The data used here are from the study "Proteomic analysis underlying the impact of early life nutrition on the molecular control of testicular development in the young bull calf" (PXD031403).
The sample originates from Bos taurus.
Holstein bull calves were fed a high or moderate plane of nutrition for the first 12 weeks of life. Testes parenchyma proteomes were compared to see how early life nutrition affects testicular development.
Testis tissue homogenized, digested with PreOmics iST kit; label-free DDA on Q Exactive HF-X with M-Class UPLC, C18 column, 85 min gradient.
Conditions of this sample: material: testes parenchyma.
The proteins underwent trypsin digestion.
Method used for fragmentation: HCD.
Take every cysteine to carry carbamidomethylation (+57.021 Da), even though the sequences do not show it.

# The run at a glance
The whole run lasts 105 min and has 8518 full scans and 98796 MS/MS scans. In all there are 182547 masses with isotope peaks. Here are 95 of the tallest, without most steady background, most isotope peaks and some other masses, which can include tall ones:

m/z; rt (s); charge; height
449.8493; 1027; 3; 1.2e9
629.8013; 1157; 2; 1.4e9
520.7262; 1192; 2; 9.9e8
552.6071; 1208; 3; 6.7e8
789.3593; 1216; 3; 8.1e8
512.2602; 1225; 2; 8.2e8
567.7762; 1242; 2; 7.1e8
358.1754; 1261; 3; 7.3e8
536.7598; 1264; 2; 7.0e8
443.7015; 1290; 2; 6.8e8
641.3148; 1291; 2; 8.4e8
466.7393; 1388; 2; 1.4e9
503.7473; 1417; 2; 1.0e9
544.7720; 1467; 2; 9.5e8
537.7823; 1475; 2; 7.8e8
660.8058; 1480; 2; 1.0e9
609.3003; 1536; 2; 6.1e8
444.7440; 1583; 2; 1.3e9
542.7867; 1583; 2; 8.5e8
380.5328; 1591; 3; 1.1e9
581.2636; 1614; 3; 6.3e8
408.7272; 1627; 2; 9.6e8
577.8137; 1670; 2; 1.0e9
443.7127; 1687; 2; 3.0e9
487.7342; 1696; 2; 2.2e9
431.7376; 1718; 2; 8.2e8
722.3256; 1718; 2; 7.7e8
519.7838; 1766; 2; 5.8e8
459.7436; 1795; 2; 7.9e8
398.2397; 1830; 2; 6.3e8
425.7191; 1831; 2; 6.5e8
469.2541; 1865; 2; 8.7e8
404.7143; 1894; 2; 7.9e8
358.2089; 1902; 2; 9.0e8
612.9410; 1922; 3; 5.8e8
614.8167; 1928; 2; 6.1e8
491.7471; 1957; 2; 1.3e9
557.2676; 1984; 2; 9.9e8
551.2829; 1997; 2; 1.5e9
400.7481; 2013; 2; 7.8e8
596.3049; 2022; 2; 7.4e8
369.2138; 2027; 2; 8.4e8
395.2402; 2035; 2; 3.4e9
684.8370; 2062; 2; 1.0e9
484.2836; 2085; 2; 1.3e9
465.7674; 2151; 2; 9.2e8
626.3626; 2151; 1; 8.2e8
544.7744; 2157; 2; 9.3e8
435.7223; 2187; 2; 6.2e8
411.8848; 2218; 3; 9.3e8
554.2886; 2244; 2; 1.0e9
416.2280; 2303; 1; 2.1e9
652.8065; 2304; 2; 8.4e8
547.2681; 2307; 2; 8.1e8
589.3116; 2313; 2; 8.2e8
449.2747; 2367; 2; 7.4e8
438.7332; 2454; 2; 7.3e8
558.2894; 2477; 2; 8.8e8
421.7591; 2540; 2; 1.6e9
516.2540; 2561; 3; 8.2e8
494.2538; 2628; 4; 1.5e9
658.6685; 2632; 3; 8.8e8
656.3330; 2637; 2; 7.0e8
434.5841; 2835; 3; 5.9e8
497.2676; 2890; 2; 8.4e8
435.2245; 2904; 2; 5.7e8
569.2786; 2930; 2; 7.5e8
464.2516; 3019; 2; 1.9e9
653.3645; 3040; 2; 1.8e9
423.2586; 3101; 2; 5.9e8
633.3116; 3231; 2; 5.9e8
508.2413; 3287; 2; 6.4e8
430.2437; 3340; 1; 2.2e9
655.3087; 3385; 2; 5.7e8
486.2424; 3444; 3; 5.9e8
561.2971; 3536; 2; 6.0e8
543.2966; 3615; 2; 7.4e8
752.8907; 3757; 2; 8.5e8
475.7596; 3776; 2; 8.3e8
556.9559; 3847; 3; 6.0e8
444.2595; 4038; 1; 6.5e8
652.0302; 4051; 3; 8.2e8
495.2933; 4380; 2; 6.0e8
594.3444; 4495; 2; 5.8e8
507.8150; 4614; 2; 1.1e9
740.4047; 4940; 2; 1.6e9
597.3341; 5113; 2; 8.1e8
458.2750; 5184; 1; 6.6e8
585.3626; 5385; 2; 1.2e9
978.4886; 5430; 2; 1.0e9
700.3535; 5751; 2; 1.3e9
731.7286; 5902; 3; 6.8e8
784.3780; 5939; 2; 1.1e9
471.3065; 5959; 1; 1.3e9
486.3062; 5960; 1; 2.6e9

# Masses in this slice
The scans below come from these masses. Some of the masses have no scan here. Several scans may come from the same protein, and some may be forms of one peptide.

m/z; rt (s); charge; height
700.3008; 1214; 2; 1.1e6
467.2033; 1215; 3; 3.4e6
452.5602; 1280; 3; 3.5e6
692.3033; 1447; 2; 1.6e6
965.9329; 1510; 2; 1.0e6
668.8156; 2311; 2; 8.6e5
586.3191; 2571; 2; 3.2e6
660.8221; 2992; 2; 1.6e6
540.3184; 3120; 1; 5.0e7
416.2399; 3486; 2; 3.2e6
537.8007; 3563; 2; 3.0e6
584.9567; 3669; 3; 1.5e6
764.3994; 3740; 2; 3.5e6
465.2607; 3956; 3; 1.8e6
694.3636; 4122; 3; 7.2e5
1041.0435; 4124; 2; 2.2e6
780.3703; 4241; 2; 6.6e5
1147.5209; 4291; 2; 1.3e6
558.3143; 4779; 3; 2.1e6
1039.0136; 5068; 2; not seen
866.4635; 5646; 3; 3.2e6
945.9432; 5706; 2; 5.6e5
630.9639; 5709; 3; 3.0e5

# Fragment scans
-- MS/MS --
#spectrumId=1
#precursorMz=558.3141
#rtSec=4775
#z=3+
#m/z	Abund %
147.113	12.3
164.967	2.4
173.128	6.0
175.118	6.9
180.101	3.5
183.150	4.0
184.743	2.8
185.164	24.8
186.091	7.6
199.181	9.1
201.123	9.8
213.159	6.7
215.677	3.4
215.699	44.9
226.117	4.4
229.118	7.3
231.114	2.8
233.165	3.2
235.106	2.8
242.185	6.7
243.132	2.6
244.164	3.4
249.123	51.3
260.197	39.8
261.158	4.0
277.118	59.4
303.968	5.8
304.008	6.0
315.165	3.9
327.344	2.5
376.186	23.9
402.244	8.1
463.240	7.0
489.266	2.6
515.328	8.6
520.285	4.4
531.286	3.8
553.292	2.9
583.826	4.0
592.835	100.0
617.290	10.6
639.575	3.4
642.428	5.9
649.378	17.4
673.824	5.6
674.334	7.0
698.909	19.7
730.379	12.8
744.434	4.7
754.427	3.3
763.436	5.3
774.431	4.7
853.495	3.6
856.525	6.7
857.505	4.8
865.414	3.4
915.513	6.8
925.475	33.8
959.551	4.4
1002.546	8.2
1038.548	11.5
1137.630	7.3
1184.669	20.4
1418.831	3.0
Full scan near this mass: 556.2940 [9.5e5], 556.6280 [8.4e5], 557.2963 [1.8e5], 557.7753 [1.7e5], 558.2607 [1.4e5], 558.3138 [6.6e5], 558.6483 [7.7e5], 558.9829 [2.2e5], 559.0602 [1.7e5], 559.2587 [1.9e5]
Match: FEVIPQSVRLEDLK [secure, 99%]
Protein: Transmembrane 9 superfamily member 4 (TM9SF4, A5D7E2)
Assignments: 592.835 = y10++; 277.118 = b2; 249.123 = a2; 260.197 = y2; 185.164 = internal-VI-CO; 376.186 = b3; 1184.669 = y10; 698.909 = y12++; 649.378 = y11++; 147.113 = y1; 201.123 = internal-EV-CO; 229.118 = internal-EV; 213.159 = internal-VI; 242.185 = y2-H2O; 763.436 = y13++; 959.551 = y8; 520.285 = b9-NH3++; 226.117 = internal-PQ; 583.826 = y10-H2O++; 315.165 = internal-QSV; 754.427 = y13-H2O++; 489.266 = b4; 243.132 = internal-LE

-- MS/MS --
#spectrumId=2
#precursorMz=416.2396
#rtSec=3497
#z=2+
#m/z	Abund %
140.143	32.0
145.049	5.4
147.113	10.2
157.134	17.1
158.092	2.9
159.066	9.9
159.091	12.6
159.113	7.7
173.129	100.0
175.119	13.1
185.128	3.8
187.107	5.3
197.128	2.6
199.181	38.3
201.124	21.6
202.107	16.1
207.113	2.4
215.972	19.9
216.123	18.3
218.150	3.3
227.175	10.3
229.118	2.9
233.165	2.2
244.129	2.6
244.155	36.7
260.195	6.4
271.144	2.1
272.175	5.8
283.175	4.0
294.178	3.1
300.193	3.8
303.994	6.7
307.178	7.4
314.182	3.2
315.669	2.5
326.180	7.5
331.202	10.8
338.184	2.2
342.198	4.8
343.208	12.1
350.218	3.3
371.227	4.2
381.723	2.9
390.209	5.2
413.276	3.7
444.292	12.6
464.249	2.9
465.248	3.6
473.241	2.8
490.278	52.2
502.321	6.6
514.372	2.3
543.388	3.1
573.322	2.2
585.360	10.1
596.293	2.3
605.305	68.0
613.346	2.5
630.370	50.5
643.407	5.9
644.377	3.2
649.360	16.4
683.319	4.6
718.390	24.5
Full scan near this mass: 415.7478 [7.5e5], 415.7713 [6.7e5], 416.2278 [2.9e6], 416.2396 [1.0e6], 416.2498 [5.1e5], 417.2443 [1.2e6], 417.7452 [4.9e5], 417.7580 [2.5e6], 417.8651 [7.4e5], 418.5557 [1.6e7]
Match: ILDFPAR [secure, 99%]
Protein: sn-1-specific diacylglycerol lipase ABHD11 (ABHD11, Q3SZ73)
Assignments: 605.305 = y5; 490.278 = y4; 199.181 = a2; 718.390 = y6; 175.119 = y1; 343.208 = y3; 227.175 = b2; 326.180 = y3-NH3; 158.092 = y1-NH3; 473.241 = internal-LDFP

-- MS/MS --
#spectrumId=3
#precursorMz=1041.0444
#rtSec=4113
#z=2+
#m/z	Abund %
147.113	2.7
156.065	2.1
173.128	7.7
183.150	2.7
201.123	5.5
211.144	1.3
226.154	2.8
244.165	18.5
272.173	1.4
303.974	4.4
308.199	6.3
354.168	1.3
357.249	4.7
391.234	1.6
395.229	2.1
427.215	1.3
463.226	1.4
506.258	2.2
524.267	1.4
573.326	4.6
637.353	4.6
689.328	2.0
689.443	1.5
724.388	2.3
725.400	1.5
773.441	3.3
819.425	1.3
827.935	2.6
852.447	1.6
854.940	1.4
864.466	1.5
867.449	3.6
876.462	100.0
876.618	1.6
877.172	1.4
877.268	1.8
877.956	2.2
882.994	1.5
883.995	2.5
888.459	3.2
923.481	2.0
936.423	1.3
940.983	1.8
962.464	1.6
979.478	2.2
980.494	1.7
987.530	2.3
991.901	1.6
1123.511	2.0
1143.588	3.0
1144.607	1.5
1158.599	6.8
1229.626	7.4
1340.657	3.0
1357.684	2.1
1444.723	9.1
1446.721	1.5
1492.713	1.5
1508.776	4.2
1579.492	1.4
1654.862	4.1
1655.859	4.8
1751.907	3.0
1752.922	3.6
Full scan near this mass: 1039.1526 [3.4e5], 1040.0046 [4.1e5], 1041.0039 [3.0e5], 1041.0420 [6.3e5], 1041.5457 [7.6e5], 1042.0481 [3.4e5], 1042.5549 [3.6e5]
Match: TVEPPISQAGNVDTVSELPK [secure, 99%]
Protein: SR-related CTD associated factor 4 (SCAF4, A0A3Q1MTL1)
Assignments: 876.462 = y17++; 244.165 = y2; 1444.723 = y14; 173.128 = a2; 1229.626 = y12; 1158.599 = y11; 308.199 = internal-PPI; 201.123 = b2; 1655.859 = y16 iso1; 357.249 = y3; 637.353 = b6; 573.326 = y5; 1508.776 = b15; 1654.862 = y16; 1752.922 = y17 iso1; 867.449 = y17-H2O++; 773.441 = y7; 888.459 = y8; 1751.907 = y17; 1340.657 = y13-NH3; 226.154 = y2-H2O; 147.113 = y1; 183.150 = internal-PI-CO; 827.935 = y16++; 987.530 = y9; 724.388 = b7; 506.258 = b5-H2O; 1357.684 = y13; 395.229 = internal-PPIS; 923.481 = b9; 940.983 = y18++; 980.494 = b10; 852.447 = b8; 524.267 = b5; 211.144 = internal-PI; 819.425 = y16-NH3++; 427.215 = b4

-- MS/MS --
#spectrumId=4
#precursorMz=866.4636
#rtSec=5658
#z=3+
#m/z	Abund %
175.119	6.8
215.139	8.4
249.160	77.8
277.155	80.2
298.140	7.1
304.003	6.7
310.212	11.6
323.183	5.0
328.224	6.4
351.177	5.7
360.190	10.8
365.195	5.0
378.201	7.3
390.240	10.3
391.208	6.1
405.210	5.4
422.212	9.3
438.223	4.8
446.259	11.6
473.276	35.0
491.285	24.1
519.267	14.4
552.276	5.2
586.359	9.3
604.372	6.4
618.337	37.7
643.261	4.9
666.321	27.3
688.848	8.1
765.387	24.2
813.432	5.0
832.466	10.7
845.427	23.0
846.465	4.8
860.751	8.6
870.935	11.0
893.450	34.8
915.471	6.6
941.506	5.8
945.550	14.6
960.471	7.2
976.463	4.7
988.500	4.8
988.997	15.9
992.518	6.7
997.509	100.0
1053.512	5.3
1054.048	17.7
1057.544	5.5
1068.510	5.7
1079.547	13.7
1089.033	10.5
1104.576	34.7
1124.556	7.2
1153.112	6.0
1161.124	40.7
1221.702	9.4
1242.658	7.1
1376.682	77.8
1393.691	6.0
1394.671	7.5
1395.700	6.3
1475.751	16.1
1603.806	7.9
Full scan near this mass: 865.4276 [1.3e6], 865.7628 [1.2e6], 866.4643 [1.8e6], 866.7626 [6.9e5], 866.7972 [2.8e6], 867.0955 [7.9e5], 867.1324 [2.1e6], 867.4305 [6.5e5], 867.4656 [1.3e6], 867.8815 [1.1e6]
Match: IYITLPGVHQVPAESVQVNFTER [secure, 99%]
Protein: Calcyclin-binding protein (CACYBP, Q3T168)
Assignments: 997.509 = y18++; 277.155 = b2; 249.160 = a2; 1376.682 = y12; 1161.124 = y21++; 618.337 = internal-PGVHQV; 473.276 = b4-H2O; 893.450 = y7; 1104.576 = y20++; 666.321 = y5; 765.387 = y6; 491.285 = b4; 1054.048 = y19++; 1475.751 = y13; 988.997 = y18-NH3++; 519.267 = internal-PGVHQ; 1079.547 = y9; 310.212 = internal-ITL-H2O; 870.935 = y15++; 360.190 = internal-YIT-H2O; 390.240 = b3; 1221.702 = b11; 586.359 = b5-H2O; 422.212 = internal-GVHQ; 215.139 = internal-IT; 688.848 = y12++; 1603.806 = y14; 378.201 = internal-YIT; 1242.658 = y22++; 298.140 = internal-PAE; 175.119 = y1; 992.518 = y8; 604.372 = b5; 328.224 = internal-ITL; 391.208 = internal-PGVH; 405.210 = y3; 552.276 = y4; 365.195 = internal-VHQ; 438.223 = y7-H2O++; 988.500 = y18-H2O++

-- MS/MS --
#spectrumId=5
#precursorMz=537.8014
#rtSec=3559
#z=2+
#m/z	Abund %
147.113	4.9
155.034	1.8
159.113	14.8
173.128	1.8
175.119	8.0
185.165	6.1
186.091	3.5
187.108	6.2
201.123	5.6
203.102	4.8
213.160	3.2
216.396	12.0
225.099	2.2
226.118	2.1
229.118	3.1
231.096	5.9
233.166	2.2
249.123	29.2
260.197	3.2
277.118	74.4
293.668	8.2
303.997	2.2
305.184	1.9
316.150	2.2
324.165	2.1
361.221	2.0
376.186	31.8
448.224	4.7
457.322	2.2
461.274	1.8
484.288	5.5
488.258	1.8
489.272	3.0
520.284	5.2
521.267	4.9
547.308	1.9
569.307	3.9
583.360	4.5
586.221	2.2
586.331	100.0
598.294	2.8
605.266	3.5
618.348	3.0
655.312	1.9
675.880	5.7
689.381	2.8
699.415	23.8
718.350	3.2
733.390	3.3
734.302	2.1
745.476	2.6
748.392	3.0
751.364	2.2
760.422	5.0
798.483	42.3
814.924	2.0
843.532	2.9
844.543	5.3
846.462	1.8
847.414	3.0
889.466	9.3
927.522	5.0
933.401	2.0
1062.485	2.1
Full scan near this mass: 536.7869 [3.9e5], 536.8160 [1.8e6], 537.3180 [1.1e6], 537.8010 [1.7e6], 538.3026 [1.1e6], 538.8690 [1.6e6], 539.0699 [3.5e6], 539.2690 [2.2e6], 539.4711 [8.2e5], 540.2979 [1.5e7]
Against scan 1, this peptide measures about 598.33 Da lighter. Shared peaks include that scan's b2, b3 and b4. Moved by the same mass, divided by the ion's charge: scan 1's y8 to 361.221 (y3 here), y10++ to 293.668 (y5++ here).
Match: FEVIPQSVR [secure, 99%]
Protein: Transmembrane 9 superfamily member 4 (TM9SF4, A5D7E2)
Assignments: 586.331 = b5; 277.118 = b2; 798.483 = y7; 376.186 = b3; 249.123 = a2; 699.415 = y6; 293.668 = y5++; 175.119 = y1; 185.165 = internal-VI-CO; 201.123 = internal-EV-CO; 927.522 = y8; 569.307 = y5-NH3; 213.160 = internal-VI; 229.118 = internal-EV; 489.272 = b4; 226.118 = internal-PQ; 361.221 = y3; 461.274 = a4
Probable co-eluting peptide: SVEAAAELSAK (2+, m/z 538.29): 147.113 = y1; 187.108 = b2; 305.184 = y3; 316.150 = b3; 547.308 = y5; 618.348 = y6; 689.381 = y7; 760.422 = y8; 889.466 = y9

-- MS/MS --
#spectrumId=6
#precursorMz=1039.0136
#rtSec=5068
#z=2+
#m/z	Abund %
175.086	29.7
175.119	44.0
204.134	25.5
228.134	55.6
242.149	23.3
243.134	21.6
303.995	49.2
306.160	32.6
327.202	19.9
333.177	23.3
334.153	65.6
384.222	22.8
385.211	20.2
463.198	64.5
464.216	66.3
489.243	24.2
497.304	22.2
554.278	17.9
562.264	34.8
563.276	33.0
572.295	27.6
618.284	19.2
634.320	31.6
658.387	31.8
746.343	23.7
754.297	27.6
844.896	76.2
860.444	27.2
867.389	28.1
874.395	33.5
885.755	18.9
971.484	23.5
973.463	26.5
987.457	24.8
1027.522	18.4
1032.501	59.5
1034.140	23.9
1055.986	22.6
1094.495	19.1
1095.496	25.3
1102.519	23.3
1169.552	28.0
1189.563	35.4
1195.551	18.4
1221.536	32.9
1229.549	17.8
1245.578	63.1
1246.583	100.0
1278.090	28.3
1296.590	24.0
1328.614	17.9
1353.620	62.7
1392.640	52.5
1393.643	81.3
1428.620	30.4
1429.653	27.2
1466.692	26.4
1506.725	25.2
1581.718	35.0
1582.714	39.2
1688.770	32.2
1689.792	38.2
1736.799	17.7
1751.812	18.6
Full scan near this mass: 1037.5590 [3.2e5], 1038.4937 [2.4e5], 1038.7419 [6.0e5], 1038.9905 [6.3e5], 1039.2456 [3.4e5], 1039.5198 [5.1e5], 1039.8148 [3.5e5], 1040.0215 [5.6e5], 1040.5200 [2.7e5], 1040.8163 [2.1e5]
Match: ELVTELFGSQVQQEAQDR [secure, 99%]
Protein: EKC/KEOPS complex subunit GON7 (GON7, P0C8B3)
Assignments: 1393.643 = y12 iso1; 1245.578 = y11; 1392.640 = y12; 175.119 = y1; 874.395 = y7; 572.295 = b5; 973.463 = y8; 489.243 = y4; 746.343 = y6; 243.134 = b2; 618.284 = y5; 554.278 = b5-H2O

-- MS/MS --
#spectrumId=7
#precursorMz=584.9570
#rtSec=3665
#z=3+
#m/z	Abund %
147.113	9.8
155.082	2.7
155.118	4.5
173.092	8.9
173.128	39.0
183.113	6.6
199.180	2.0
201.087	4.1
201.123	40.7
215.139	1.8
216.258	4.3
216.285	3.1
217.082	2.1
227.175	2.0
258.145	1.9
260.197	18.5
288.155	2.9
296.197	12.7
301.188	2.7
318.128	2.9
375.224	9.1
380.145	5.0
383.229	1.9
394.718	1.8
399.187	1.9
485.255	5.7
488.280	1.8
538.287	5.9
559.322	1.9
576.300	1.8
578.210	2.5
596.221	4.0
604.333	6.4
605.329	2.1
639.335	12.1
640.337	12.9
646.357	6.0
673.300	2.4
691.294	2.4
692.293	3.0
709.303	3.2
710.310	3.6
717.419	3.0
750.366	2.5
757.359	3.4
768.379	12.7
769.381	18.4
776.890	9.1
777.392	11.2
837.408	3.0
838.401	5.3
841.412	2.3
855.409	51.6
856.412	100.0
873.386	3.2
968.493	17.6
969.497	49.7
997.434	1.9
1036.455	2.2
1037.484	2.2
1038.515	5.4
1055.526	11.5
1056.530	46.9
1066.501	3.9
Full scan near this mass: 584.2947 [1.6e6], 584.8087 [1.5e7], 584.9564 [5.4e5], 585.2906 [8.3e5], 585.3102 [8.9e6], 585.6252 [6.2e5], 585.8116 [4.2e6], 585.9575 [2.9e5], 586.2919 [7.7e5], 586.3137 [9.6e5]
Match: AENTRWDYLTQVEK [probable, 90%]
Protein: Calcyclin-binding protein (CACYBP, Q3T168)
Assignments: 768.379 = y12-NH3++; 777.392 = y12++ iso1; 147.113 = y1; 776.890 = y12++; 375.224 = y3; 173.092 = a2; 604.333 = y5; 201.087 = b2; 873.386 = b7; 717.419 = y6; 841.412 = y13++; 1036.455 = b8; 258.145 = y2-H2O
Probable co-eluting peptide: LSISETYDLK (2+, m/z 584.81): 201.123 = b2; 260.197 = y2; 538.287 = y4; 639.335 = y5; 855.409 = y7; 968.493 = y8; 1055.526 = y9

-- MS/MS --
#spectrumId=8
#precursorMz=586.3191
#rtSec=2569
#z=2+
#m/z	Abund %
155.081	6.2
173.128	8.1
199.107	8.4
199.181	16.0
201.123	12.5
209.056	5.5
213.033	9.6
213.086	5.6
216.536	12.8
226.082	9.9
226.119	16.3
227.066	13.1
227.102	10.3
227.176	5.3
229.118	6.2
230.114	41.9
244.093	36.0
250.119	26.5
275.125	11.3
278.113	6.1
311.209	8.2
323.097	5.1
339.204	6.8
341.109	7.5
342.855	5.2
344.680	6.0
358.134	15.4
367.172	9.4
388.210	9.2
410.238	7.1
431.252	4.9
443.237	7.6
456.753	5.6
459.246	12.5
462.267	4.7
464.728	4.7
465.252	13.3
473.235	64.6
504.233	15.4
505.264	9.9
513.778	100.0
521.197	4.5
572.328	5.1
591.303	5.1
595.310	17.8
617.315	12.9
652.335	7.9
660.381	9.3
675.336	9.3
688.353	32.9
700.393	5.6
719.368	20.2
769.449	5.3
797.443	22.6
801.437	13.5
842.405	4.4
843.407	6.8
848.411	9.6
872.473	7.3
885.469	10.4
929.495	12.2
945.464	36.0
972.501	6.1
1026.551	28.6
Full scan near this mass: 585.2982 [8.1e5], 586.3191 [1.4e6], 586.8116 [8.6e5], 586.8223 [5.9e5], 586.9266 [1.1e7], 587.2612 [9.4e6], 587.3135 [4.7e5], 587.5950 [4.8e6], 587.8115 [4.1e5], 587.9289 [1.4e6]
Match: LLPEQESLSR [secure, 99%]
Protein: General transcription factor 3C polypeptide 2 (GTF3C2, F1MEI8)
Assignments: 473.235 = y8++; 945.464 = y8; 719.368 = y6; 199.181 = a2; 848.411 = y7; 227.176 = b2; 462.267 = y4

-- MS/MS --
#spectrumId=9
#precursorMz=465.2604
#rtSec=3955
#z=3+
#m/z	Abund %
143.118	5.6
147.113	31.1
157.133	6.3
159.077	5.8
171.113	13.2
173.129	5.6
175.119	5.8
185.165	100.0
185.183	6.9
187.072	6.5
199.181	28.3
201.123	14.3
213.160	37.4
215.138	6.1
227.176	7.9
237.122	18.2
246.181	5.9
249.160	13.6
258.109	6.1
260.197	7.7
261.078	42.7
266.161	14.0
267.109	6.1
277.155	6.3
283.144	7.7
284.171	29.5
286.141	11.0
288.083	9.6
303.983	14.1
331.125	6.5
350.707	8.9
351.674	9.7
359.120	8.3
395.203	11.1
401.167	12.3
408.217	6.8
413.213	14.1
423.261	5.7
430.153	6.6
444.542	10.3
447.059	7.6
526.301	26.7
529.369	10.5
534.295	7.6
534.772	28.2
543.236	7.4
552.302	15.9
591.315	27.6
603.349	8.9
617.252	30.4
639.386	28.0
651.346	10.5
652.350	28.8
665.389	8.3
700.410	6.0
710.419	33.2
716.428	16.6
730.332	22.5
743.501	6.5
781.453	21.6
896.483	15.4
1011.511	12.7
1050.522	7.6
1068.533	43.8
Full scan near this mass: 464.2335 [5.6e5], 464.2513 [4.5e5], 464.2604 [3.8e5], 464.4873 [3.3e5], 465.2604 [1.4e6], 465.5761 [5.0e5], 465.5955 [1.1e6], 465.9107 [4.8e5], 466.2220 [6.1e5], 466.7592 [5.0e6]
Match: VLLGDDAALLEHK [secure, 99%]
Protein: Nuclear pore complex protein Nup85 (NUP85, Q3ZC98)
Assignments: 185.165 = a2; 1068.533 = y10; 213.160 = b2; 710.419 = y6; 147.113 = y1; 284.171 = y2; 199.181 = internal-LL-CO; 534.772 = y10++; 639.386 = y5; 591.315 = y11++; 526.301 = y4; 781.453 = y7; 896.483 = y8; 413.213 = y3; 266.161 = y2-H2O; 171.113 = internal-LG; 1011.511 = y9; 401.167 = internal-LGDD; 395.203 = y3-H2O; 286.141 = internal-LGD; 288.083 = internal-GDD; 359.120 = internal-GDDA; 227.176 = internal-LL; 1050.522 = y10-H2O; 187.072 = internal-DA; 258.109 = internal-DAA; 267.109 = internal-EH; 159.077 = internal-DA-CO; 143.118 = internal-LG-CO

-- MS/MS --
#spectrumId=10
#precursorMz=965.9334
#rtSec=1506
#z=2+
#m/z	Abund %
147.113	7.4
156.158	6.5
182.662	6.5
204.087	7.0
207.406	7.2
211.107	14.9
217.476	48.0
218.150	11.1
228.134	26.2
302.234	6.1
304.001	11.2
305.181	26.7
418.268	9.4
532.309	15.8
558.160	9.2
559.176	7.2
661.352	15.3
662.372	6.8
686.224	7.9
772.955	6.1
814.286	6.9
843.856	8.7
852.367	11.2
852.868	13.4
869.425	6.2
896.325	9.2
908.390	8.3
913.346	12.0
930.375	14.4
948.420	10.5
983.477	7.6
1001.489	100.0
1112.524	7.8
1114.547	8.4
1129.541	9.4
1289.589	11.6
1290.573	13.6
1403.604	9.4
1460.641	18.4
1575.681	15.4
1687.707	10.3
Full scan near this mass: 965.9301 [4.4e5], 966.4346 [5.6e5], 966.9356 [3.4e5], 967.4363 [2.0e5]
Match: VQQN[+0.9840]GNCQPNEENLSAK [secure, 98%]
Protein: Splicing regulatory glutamine/lysine-rich protein 1 (SREK1, E1BDN8)
Assignments: 1001.489 = y9; 305.181 = y3; 228.134 = b2; 1460.641 = y13; 532.309 = y5; 1575.681 = y14; 661.352 = y6; 211.107 = b2-NH3; 930.375 = b8; 852.868 = y15++ iso1; 913.346 = b8-NH3; 1289.589 = y11; 852.367 = y15++; 218.150 = y2; 418.268 = y4; 1129.541 = y10; 1403.604 = y12; 843.856 = y15-NH3++; 1112.524 = y10-NH3; 983.477 = y9-H2O; 147.113 = y1

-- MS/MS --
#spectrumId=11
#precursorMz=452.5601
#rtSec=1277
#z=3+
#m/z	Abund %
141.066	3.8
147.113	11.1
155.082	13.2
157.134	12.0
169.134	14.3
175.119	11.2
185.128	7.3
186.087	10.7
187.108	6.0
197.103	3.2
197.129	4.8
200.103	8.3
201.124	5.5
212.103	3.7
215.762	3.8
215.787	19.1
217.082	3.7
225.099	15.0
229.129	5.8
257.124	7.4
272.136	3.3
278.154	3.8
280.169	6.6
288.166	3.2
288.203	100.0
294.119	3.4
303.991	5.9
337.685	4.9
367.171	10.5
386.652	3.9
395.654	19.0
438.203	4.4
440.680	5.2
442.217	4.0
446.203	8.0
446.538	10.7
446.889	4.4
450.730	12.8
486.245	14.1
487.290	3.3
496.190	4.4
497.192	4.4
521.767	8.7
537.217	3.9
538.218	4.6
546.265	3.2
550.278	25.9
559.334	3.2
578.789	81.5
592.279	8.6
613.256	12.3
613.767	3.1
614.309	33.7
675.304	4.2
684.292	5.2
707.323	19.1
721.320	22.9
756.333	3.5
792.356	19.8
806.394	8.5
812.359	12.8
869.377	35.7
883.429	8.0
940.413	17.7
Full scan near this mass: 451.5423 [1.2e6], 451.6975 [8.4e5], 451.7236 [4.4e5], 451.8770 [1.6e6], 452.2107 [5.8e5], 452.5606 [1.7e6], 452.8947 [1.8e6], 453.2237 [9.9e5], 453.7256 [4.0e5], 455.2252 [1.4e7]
Match: GAAGGAAPEDRDLR [secure, 99%]
Protein: FAS-associated death domain protein (FADD, Q645M6)
Assignments: 288.203 = y2; 578.789 = y11++; 614.309 = y12++; 550.278 = y10++; 486.245 = y8++; 450.730 = y7++; 613.256 = internal-PEDRD; 175.119 = y1; 186.087 = internal-AGG; 367.171 = b6-H2O; 521.767 = y9++; 200.103 = b3; 883.429 = y7-NH3; 257.124 = b4; 280.169 = y4++; 229.129 = a4; 337.685 = y5++; 446.889 = parent-NH3+++; 442.217 = y7-NH3++; 272.136 = internal-DR; 559.334 = y4

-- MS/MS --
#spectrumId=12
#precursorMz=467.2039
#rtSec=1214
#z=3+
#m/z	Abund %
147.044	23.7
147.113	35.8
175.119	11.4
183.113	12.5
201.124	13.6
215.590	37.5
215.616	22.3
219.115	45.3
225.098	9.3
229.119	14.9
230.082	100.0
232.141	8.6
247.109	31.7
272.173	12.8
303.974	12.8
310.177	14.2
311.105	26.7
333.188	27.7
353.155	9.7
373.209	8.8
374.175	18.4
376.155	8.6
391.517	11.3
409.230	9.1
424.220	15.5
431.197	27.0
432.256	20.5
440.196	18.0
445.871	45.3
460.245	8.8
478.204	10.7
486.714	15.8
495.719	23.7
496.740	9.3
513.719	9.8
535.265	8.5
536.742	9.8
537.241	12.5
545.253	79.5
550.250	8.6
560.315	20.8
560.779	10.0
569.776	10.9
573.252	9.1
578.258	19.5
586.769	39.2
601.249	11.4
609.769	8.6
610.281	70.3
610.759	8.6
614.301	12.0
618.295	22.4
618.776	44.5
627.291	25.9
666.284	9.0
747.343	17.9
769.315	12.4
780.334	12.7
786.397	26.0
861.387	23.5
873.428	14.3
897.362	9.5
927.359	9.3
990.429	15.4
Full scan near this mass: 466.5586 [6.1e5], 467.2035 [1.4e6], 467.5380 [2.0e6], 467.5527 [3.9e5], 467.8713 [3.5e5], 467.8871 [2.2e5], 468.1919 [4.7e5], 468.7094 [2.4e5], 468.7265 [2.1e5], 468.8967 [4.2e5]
Match: YM[+15.9949]VENHGENYK [secure, 99%]
Protein: Nucleolar protein 16 (NOP16, Q5E996)
Assignments: 545.253 = y9++; 610.281 = y5; 445.871 = parent-CH4SO+++; 618.776 = y10++; 586.769 = y10-CH4SO++; 147.113 = y1; 247.109 = b2-CH4SO; 431.197 = y7++; 311.105 = b2; 495.719 = y8++; 861.387 = y7; 374.175 = y6++; 747.343 = y6; 486.714 = y8-H2O++; 424.220 = y3; 990.429 = y8; 310.177 = y2; 537.241 = y9-NH3++ iso1; 536.742 = y9-NH3++; 609.769 = y10-H2O++; 376.155 = internal-M[+15.9949]VE

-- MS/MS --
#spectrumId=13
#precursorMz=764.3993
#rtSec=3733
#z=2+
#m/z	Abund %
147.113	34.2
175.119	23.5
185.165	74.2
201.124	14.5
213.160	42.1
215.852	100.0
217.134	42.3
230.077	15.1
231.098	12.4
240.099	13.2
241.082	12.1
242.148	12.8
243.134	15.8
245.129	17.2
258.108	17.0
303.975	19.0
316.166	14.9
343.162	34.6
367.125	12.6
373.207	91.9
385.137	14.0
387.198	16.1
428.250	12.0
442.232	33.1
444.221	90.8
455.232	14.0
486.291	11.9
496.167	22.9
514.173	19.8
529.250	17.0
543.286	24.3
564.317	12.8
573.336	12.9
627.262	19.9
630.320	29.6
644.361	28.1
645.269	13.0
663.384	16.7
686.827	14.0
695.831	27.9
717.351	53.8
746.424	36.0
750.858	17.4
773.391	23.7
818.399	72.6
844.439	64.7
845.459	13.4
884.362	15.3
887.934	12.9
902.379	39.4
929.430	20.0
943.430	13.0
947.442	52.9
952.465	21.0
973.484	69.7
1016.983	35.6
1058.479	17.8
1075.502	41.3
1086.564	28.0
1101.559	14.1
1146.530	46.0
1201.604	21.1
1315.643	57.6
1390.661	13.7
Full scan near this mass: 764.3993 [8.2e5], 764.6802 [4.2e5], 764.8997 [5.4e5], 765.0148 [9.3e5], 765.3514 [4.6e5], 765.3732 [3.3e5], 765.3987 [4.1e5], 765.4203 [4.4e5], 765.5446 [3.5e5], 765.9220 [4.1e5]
Match: VLNDLEAEASLPEK [secure, 99%]
Protein: Nucleolar protein 16 (NOP16, Q5E996)
Assignments: 373.207 = y3; 185.165 = a2; 973.484 = y9; 844.439 = y8; 1315.643 = y12; 213.160 = b2; 343.162 = internal-LND; 147.113 = y1; 442.232 = b4; 644.361 = y6; 1086.564 = y10; 1201.604 = y11; 486.291 = y4

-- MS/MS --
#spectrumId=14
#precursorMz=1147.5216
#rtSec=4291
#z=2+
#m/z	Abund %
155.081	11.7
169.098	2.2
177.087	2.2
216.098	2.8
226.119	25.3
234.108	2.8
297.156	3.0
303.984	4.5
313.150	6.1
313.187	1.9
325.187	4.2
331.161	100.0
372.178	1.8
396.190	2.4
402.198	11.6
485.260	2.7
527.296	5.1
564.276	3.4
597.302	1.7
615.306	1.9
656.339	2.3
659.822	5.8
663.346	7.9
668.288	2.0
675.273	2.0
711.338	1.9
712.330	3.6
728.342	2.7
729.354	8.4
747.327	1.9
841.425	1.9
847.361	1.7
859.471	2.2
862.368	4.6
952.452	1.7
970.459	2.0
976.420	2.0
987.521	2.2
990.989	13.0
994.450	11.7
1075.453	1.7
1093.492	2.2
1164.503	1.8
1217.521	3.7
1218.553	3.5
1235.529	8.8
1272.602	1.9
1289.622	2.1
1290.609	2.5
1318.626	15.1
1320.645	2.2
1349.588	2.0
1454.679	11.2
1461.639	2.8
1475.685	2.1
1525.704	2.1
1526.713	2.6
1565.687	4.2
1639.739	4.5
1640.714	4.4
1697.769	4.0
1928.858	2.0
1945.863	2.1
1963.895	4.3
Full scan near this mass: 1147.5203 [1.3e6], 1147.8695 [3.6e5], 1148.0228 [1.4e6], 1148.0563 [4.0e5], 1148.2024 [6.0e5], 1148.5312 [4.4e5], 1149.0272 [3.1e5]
Match: ALQSGSANPGSFTAWDSGSAAPGAS [probable, 90%]
Protein: FAS-associated death domain protein (FADD, Q645M6)
Assignments: 331.161 = y4; 226.119 = internal-APG; 155.081 = internal-PG; 402.198 = y5; 729.354 = b8; 313.150 = y4-H2O; 1963.895 = b21; 1565.687 = y17; 712.330 = b8-NH3; 297.156 = internal-AAPG; 216.098 = y3-H2O; 234.108 = y3; 169.098 = internal-AP; 177.087 = y2; 1945.863 = b21-H2O; 1289.622 = b14; 1475.685 = b15; 970.459 = b11; 615.306 = b7; 313.187 = b3; 711.338 = b8-H2O; 952.452 = b11-H2O; 597.302 = b7-H2O

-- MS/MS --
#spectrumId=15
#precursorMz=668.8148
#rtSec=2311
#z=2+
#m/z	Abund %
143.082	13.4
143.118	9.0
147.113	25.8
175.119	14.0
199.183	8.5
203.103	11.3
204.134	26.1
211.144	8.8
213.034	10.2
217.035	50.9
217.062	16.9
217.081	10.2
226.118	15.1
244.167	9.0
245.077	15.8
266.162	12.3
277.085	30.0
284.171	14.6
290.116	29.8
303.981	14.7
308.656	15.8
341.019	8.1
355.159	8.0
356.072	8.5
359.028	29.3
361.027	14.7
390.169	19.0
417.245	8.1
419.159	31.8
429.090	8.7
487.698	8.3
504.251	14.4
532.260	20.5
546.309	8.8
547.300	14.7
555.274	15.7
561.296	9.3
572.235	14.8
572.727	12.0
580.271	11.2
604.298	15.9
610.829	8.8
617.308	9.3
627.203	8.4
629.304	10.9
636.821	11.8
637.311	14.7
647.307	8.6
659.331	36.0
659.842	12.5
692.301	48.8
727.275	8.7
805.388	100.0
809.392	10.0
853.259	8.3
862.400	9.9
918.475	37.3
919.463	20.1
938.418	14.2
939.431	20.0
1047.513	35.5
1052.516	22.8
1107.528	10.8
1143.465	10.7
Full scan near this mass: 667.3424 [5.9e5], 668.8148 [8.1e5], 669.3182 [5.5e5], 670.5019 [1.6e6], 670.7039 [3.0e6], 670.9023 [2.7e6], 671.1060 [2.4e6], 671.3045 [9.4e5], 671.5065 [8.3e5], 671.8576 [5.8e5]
Match: AAM[+15.9949]EIICDNVGK [secure, 99%]
Protein: FAS-associated death domain protein (FADD, Q645M6)
Assignments: 805.388 = y7; 692.301 = y6; 918.475 = y8; 1047.513 = y9; 419.159 = b4; 290.116 = b3; 204.134 = y2; 147.113 = y1; 390.169 = internal-M[+15.9949]EI; 226.118 = b3-CH4SO; 143.082 = b2; 636.821 = parent-CH4SO++; 417.245 = y4; 355.159 = b4-CH4SO

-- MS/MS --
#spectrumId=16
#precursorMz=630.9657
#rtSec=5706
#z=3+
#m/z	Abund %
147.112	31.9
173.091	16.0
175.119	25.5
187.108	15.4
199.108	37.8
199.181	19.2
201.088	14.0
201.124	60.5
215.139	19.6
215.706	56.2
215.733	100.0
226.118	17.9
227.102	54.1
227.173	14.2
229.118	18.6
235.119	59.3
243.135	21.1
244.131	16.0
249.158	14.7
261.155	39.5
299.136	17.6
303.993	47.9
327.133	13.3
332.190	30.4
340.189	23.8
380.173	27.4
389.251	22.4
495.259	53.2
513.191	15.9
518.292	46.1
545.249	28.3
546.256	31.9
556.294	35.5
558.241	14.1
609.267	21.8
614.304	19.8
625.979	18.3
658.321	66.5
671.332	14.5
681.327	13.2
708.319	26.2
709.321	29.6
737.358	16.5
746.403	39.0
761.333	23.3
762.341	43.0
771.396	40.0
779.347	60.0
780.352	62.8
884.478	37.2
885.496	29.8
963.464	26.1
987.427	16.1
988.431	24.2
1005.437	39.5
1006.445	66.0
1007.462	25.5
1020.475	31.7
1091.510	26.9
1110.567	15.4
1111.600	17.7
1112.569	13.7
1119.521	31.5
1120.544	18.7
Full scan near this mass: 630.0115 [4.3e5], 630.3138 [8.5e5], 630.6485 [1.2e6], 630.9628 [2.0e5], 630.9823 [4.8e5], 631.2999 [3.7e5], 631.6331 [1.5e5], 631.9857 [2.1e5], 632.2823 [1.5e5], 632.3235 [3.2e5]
Match: DLEEALEAGGCDLETLR [secure, 99%]
Protein: TBC1 domain family member 23 (TBC1D23, A0AAA9SG84)
Assignments: 658.321 = y12-H2O++; 201.124 = a2; 518.292 = y4; 746.403 = y6; 546.256 = y10++; 1020.475 = y9; 1091.510 = y10; 963.464 = y8; 175.119 = y1; 389.251 = y3; 229.118 = b2; 671.332 = b6; 558.241 = b5
Probable co-eluting peptide: HPYFYAPELLYYANK (3+, m/z 630.31): 147.112 = y1; 235.119 = b2; 261.155 = y2; 332.190 = y3; 495.259 = y4; 545.249 = b4; 779.347 = b6

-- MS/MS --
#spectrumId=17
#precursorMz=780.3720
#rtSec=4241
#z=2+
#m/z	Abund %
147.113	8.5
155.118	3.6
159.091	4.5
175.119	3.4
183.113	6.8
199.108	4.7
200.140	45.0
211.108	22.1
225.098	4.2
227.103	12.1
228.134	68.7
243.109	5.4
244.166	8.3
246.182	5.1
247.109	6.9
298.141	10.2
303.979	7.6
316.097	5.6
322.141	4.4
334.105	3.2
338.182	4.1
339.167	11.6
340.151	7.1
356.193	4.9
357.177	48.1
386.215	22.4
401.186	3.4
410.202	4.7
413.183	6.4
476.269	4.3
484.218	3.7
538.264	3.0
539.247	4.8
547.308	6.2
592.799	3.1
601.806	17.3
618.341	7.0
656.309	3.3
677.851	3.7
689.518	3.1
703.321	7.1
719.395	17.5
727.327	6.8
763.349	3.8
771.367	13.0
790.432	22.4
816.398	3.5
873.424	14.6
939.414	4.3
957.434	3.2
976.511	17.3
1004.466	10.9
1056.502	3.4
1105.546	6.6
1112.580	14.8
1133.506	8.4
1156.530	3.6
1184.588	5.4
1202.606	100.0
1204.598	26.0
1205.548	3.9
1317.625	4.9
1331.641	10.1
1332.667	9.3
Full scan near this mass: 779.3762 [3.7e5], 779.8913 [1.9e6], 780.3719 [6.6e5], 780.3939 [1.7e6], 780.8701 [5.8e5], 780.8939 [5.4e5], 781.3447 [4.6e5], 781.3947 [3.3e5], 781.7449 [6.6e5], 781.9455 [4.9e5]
Match: QNLAEMGLAMDPNR [secure, 99%]
Protein: Nucleolar protein 16 (NOP16, Q5E996)
Assignments: 386.215 = y3; 873.424 = y8; 771.367 = parent-H2O++; 339.167 = b3-NH3; 1004.466 = y9; 1133.506 = y10; 703.321 = y6; 243.109 = b2; 356.193 = b3; 1317.625 = y12; 539.247 = b5-NH3; 410.202 = b4-NH3; 225.098 = b2-H2O; 338.182 = b3-H2O; 484.218 = y4-NH3; 816.398 = y7; 175.119 = y1; 538.264 = b5-H2O

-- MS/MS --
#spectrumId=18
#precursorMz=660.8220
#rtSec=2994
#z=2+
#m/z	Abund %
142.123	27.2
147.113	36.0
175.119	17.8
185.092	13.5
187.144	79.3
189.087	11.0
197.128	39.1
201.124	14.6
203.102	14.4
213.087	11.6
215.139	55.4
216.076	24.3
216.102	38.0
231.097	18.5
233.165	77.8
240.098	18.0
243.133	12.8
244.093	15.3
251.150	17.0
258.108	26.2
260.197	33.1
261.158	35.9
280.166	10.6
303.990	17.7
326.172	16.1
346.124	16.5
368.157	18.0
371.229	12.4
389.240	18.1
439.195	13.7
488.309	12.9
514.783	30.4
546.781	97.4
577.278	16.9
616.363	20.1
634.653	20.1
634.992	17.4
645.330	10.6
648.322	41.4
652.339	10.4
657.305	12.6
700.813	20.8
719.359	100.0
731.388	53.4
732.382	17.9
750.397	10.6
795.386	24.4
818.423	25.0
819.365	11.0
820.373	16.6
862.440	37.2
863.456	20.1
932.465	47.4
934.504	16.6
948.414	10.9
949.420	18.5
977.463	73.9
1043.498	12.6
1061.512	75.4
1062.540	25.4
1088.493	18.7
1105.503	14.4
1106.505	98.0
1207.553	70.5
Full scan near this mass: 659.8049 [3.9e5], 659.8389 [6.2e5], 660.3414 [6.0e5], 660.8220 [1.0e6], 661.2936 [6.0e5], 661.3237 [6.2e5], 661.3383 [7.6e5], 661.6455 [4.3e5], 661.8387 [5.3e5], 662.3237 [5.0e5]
Match: ITEDMDQVELK [secure, 99%]
Protein: DnaJ heat shock protein family (Hsp40) member A4 (DNAJA4, F1N6Q0)
Assignments: 1106.505 = y9; 187.144 = a2; 977.463 = y8; 1207.553 = y10; 215.139 = b2; 731.388 = y6; 197.128 = b2-H2O; 862.440 = y7; 147.113 = y1; 260.197 = y2; 616.363 = y5; 1088.493 = y9-H2O; 389.240 = y3; 346.124 = internal-TED; 326.172 = b3-H2O; 488.309 = y4; 371.229 = y3-H2O
Probable co-eluting peptide: FLENVAAAETEK (2+, m/z 661.34): 261.158 = b2; 648.322 = y6; 719.359 = y7; 818.423 = y8; 932.465 = y9; 1061.512 = y10

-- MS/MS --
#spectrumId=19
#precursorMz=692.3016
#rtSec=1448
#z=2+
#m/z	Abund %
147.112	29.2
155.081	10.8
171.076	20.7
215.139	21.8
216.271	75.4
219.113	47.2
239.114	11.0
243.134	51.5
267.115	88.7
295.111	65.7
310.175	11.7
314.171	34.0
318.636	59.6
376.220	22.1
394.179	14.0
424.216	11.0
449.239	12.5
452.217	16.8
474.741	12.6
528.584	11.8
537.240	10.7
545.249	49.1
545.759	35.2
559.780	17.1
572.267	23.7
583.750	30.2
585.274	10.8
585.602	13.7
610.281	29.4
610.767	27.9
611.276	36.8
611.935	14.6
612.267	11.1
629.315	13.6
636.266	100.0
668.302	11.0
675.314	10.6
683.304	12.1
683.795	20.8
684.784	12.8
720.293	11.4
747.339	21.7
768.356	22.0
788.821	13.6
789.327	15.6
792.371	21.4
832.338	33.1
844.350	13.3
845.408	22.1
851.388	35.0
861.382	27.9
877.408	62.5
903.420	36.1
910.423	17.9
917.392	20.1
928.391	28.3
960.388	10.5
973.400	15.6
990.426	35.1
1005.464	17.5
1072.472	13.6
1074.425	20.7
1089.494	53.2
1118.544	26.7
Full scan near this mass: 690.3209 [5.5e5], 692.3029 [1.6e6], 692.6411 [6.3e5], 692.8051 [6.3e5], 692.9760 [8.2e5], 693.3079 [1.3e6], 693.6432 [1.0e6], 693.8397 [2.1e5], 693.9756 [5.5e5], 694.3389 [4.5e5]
Against scan 12, the neutral mass is about 16.00 Da lighter. The peaks in common include scan 12's y1, y2, y3, y5, y6, y7, y8 and y9++. Shifted by that mass, divided by the ion's charge: that scan's b2 to 295.111, y10++ to 610.767.
Match: YMVENHGENYK [secure, 99%]
Protein: Nucleolar protein 16 (NOP16, Q5E996)
Assignments: 267.115 = a2; 295.111 = b2; 1089.494 = y9; 545.249 = y9++; 990.426 = y8; 610.281 = y5; 147.112 = y1; 861.382 = y7; 610.767 = y10++; 747.339 = y6; 683.795 = parent-NH3++; 1074.425 = b9; 973.400 = y8-NH3; 394.179 = b3; 1072.472 = y9-NH3; 844.350 = y7-NH3; 310.175 = y2; 424.216 = y3; 960.388 = b8

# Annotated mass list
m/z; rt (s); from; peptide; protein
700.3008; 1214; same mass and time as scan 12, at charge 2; YM[+15.9949]VENHGENYK; NOP16
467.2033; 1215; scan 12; YM[+15.9949]VENHGENYK; NOP16
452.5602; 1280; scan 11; GAAGGAAPEDRDLR; FADD
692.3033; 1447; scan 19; YMVENHGENYK; NOP16
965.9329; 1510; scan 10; VQQN[+0.9840]GNCQPNEENLSAK; SREK1
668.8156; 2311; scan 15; AAM[+15.9949]EIICDNVGK; FADD
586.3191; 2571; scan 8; LLPEQESLSR; GTF3C2
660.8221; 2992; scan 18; ITEDMDQVELK; DNAJA4
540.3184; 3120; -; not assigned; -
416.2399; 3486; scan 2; ILDFPAR; ABHD11
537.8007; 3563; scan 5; FEVIPQSVR; TM9SF4
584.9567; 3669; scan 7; AENTRWDYLTQVEK; CACYBP
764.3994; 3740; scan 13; VLNDLEAEASLPEK; NOP16
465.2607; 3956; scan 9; VLLGDDAALLEHK; NUP85
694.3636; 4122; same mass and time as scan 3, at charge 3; TVEPPISQAGNVDTVSELPK; SCAF4
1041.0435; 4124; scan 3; TVEPPISQAGNVDTVSELPK; SCAF4
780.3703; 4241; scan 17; QNLAEMGLAMDPNR; NOP16
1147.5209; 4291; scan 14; ALQSGSANPGSFTAWDSGSAAPGAS; FADD
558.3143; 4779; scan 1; FEVIPQSVRLEDLK; TM9SF4
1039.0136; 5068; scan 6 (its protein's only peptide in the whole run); ELVTELFGSQVQQEAQDR; GON7 (rests on one peptide)
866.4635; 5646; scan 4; IYITLPGVHQVPAESVQVNFTER; CACYBP
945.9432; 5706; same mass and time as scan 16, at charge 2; DLEEALEAGGCDLETLR; TBC1D23
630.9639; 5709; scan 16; DLEEALEAGGCDLETLR; TBC1D23

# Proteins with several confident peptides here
- Scans 1 and 5: 2 peptides of Transmembrane 9 superfamily member 4 (TM9SF4, A5D7E2). These scans cover residues 207-220 of its 642 residues.
- Scans 4 and 7: 2 peptides of Calcyclin-binding protein (CACYBP, Q3T168). These scans cover residues 91-113 and 160-173 of its 230 residues.
- Scans 11, 14 and 15: 3 peptides of FAS-associated death domain protein (FADD, Q645M6). These scans cover residues 85-110 and 185-209 of its 209 residues.
- Scans 12, 13, 17 and 19: 3 peptides of Nucleolar protein 16 (NOP16, Q5E996). These scans cover residues 51-64, 93-106 and 121-131 of its 178 residues.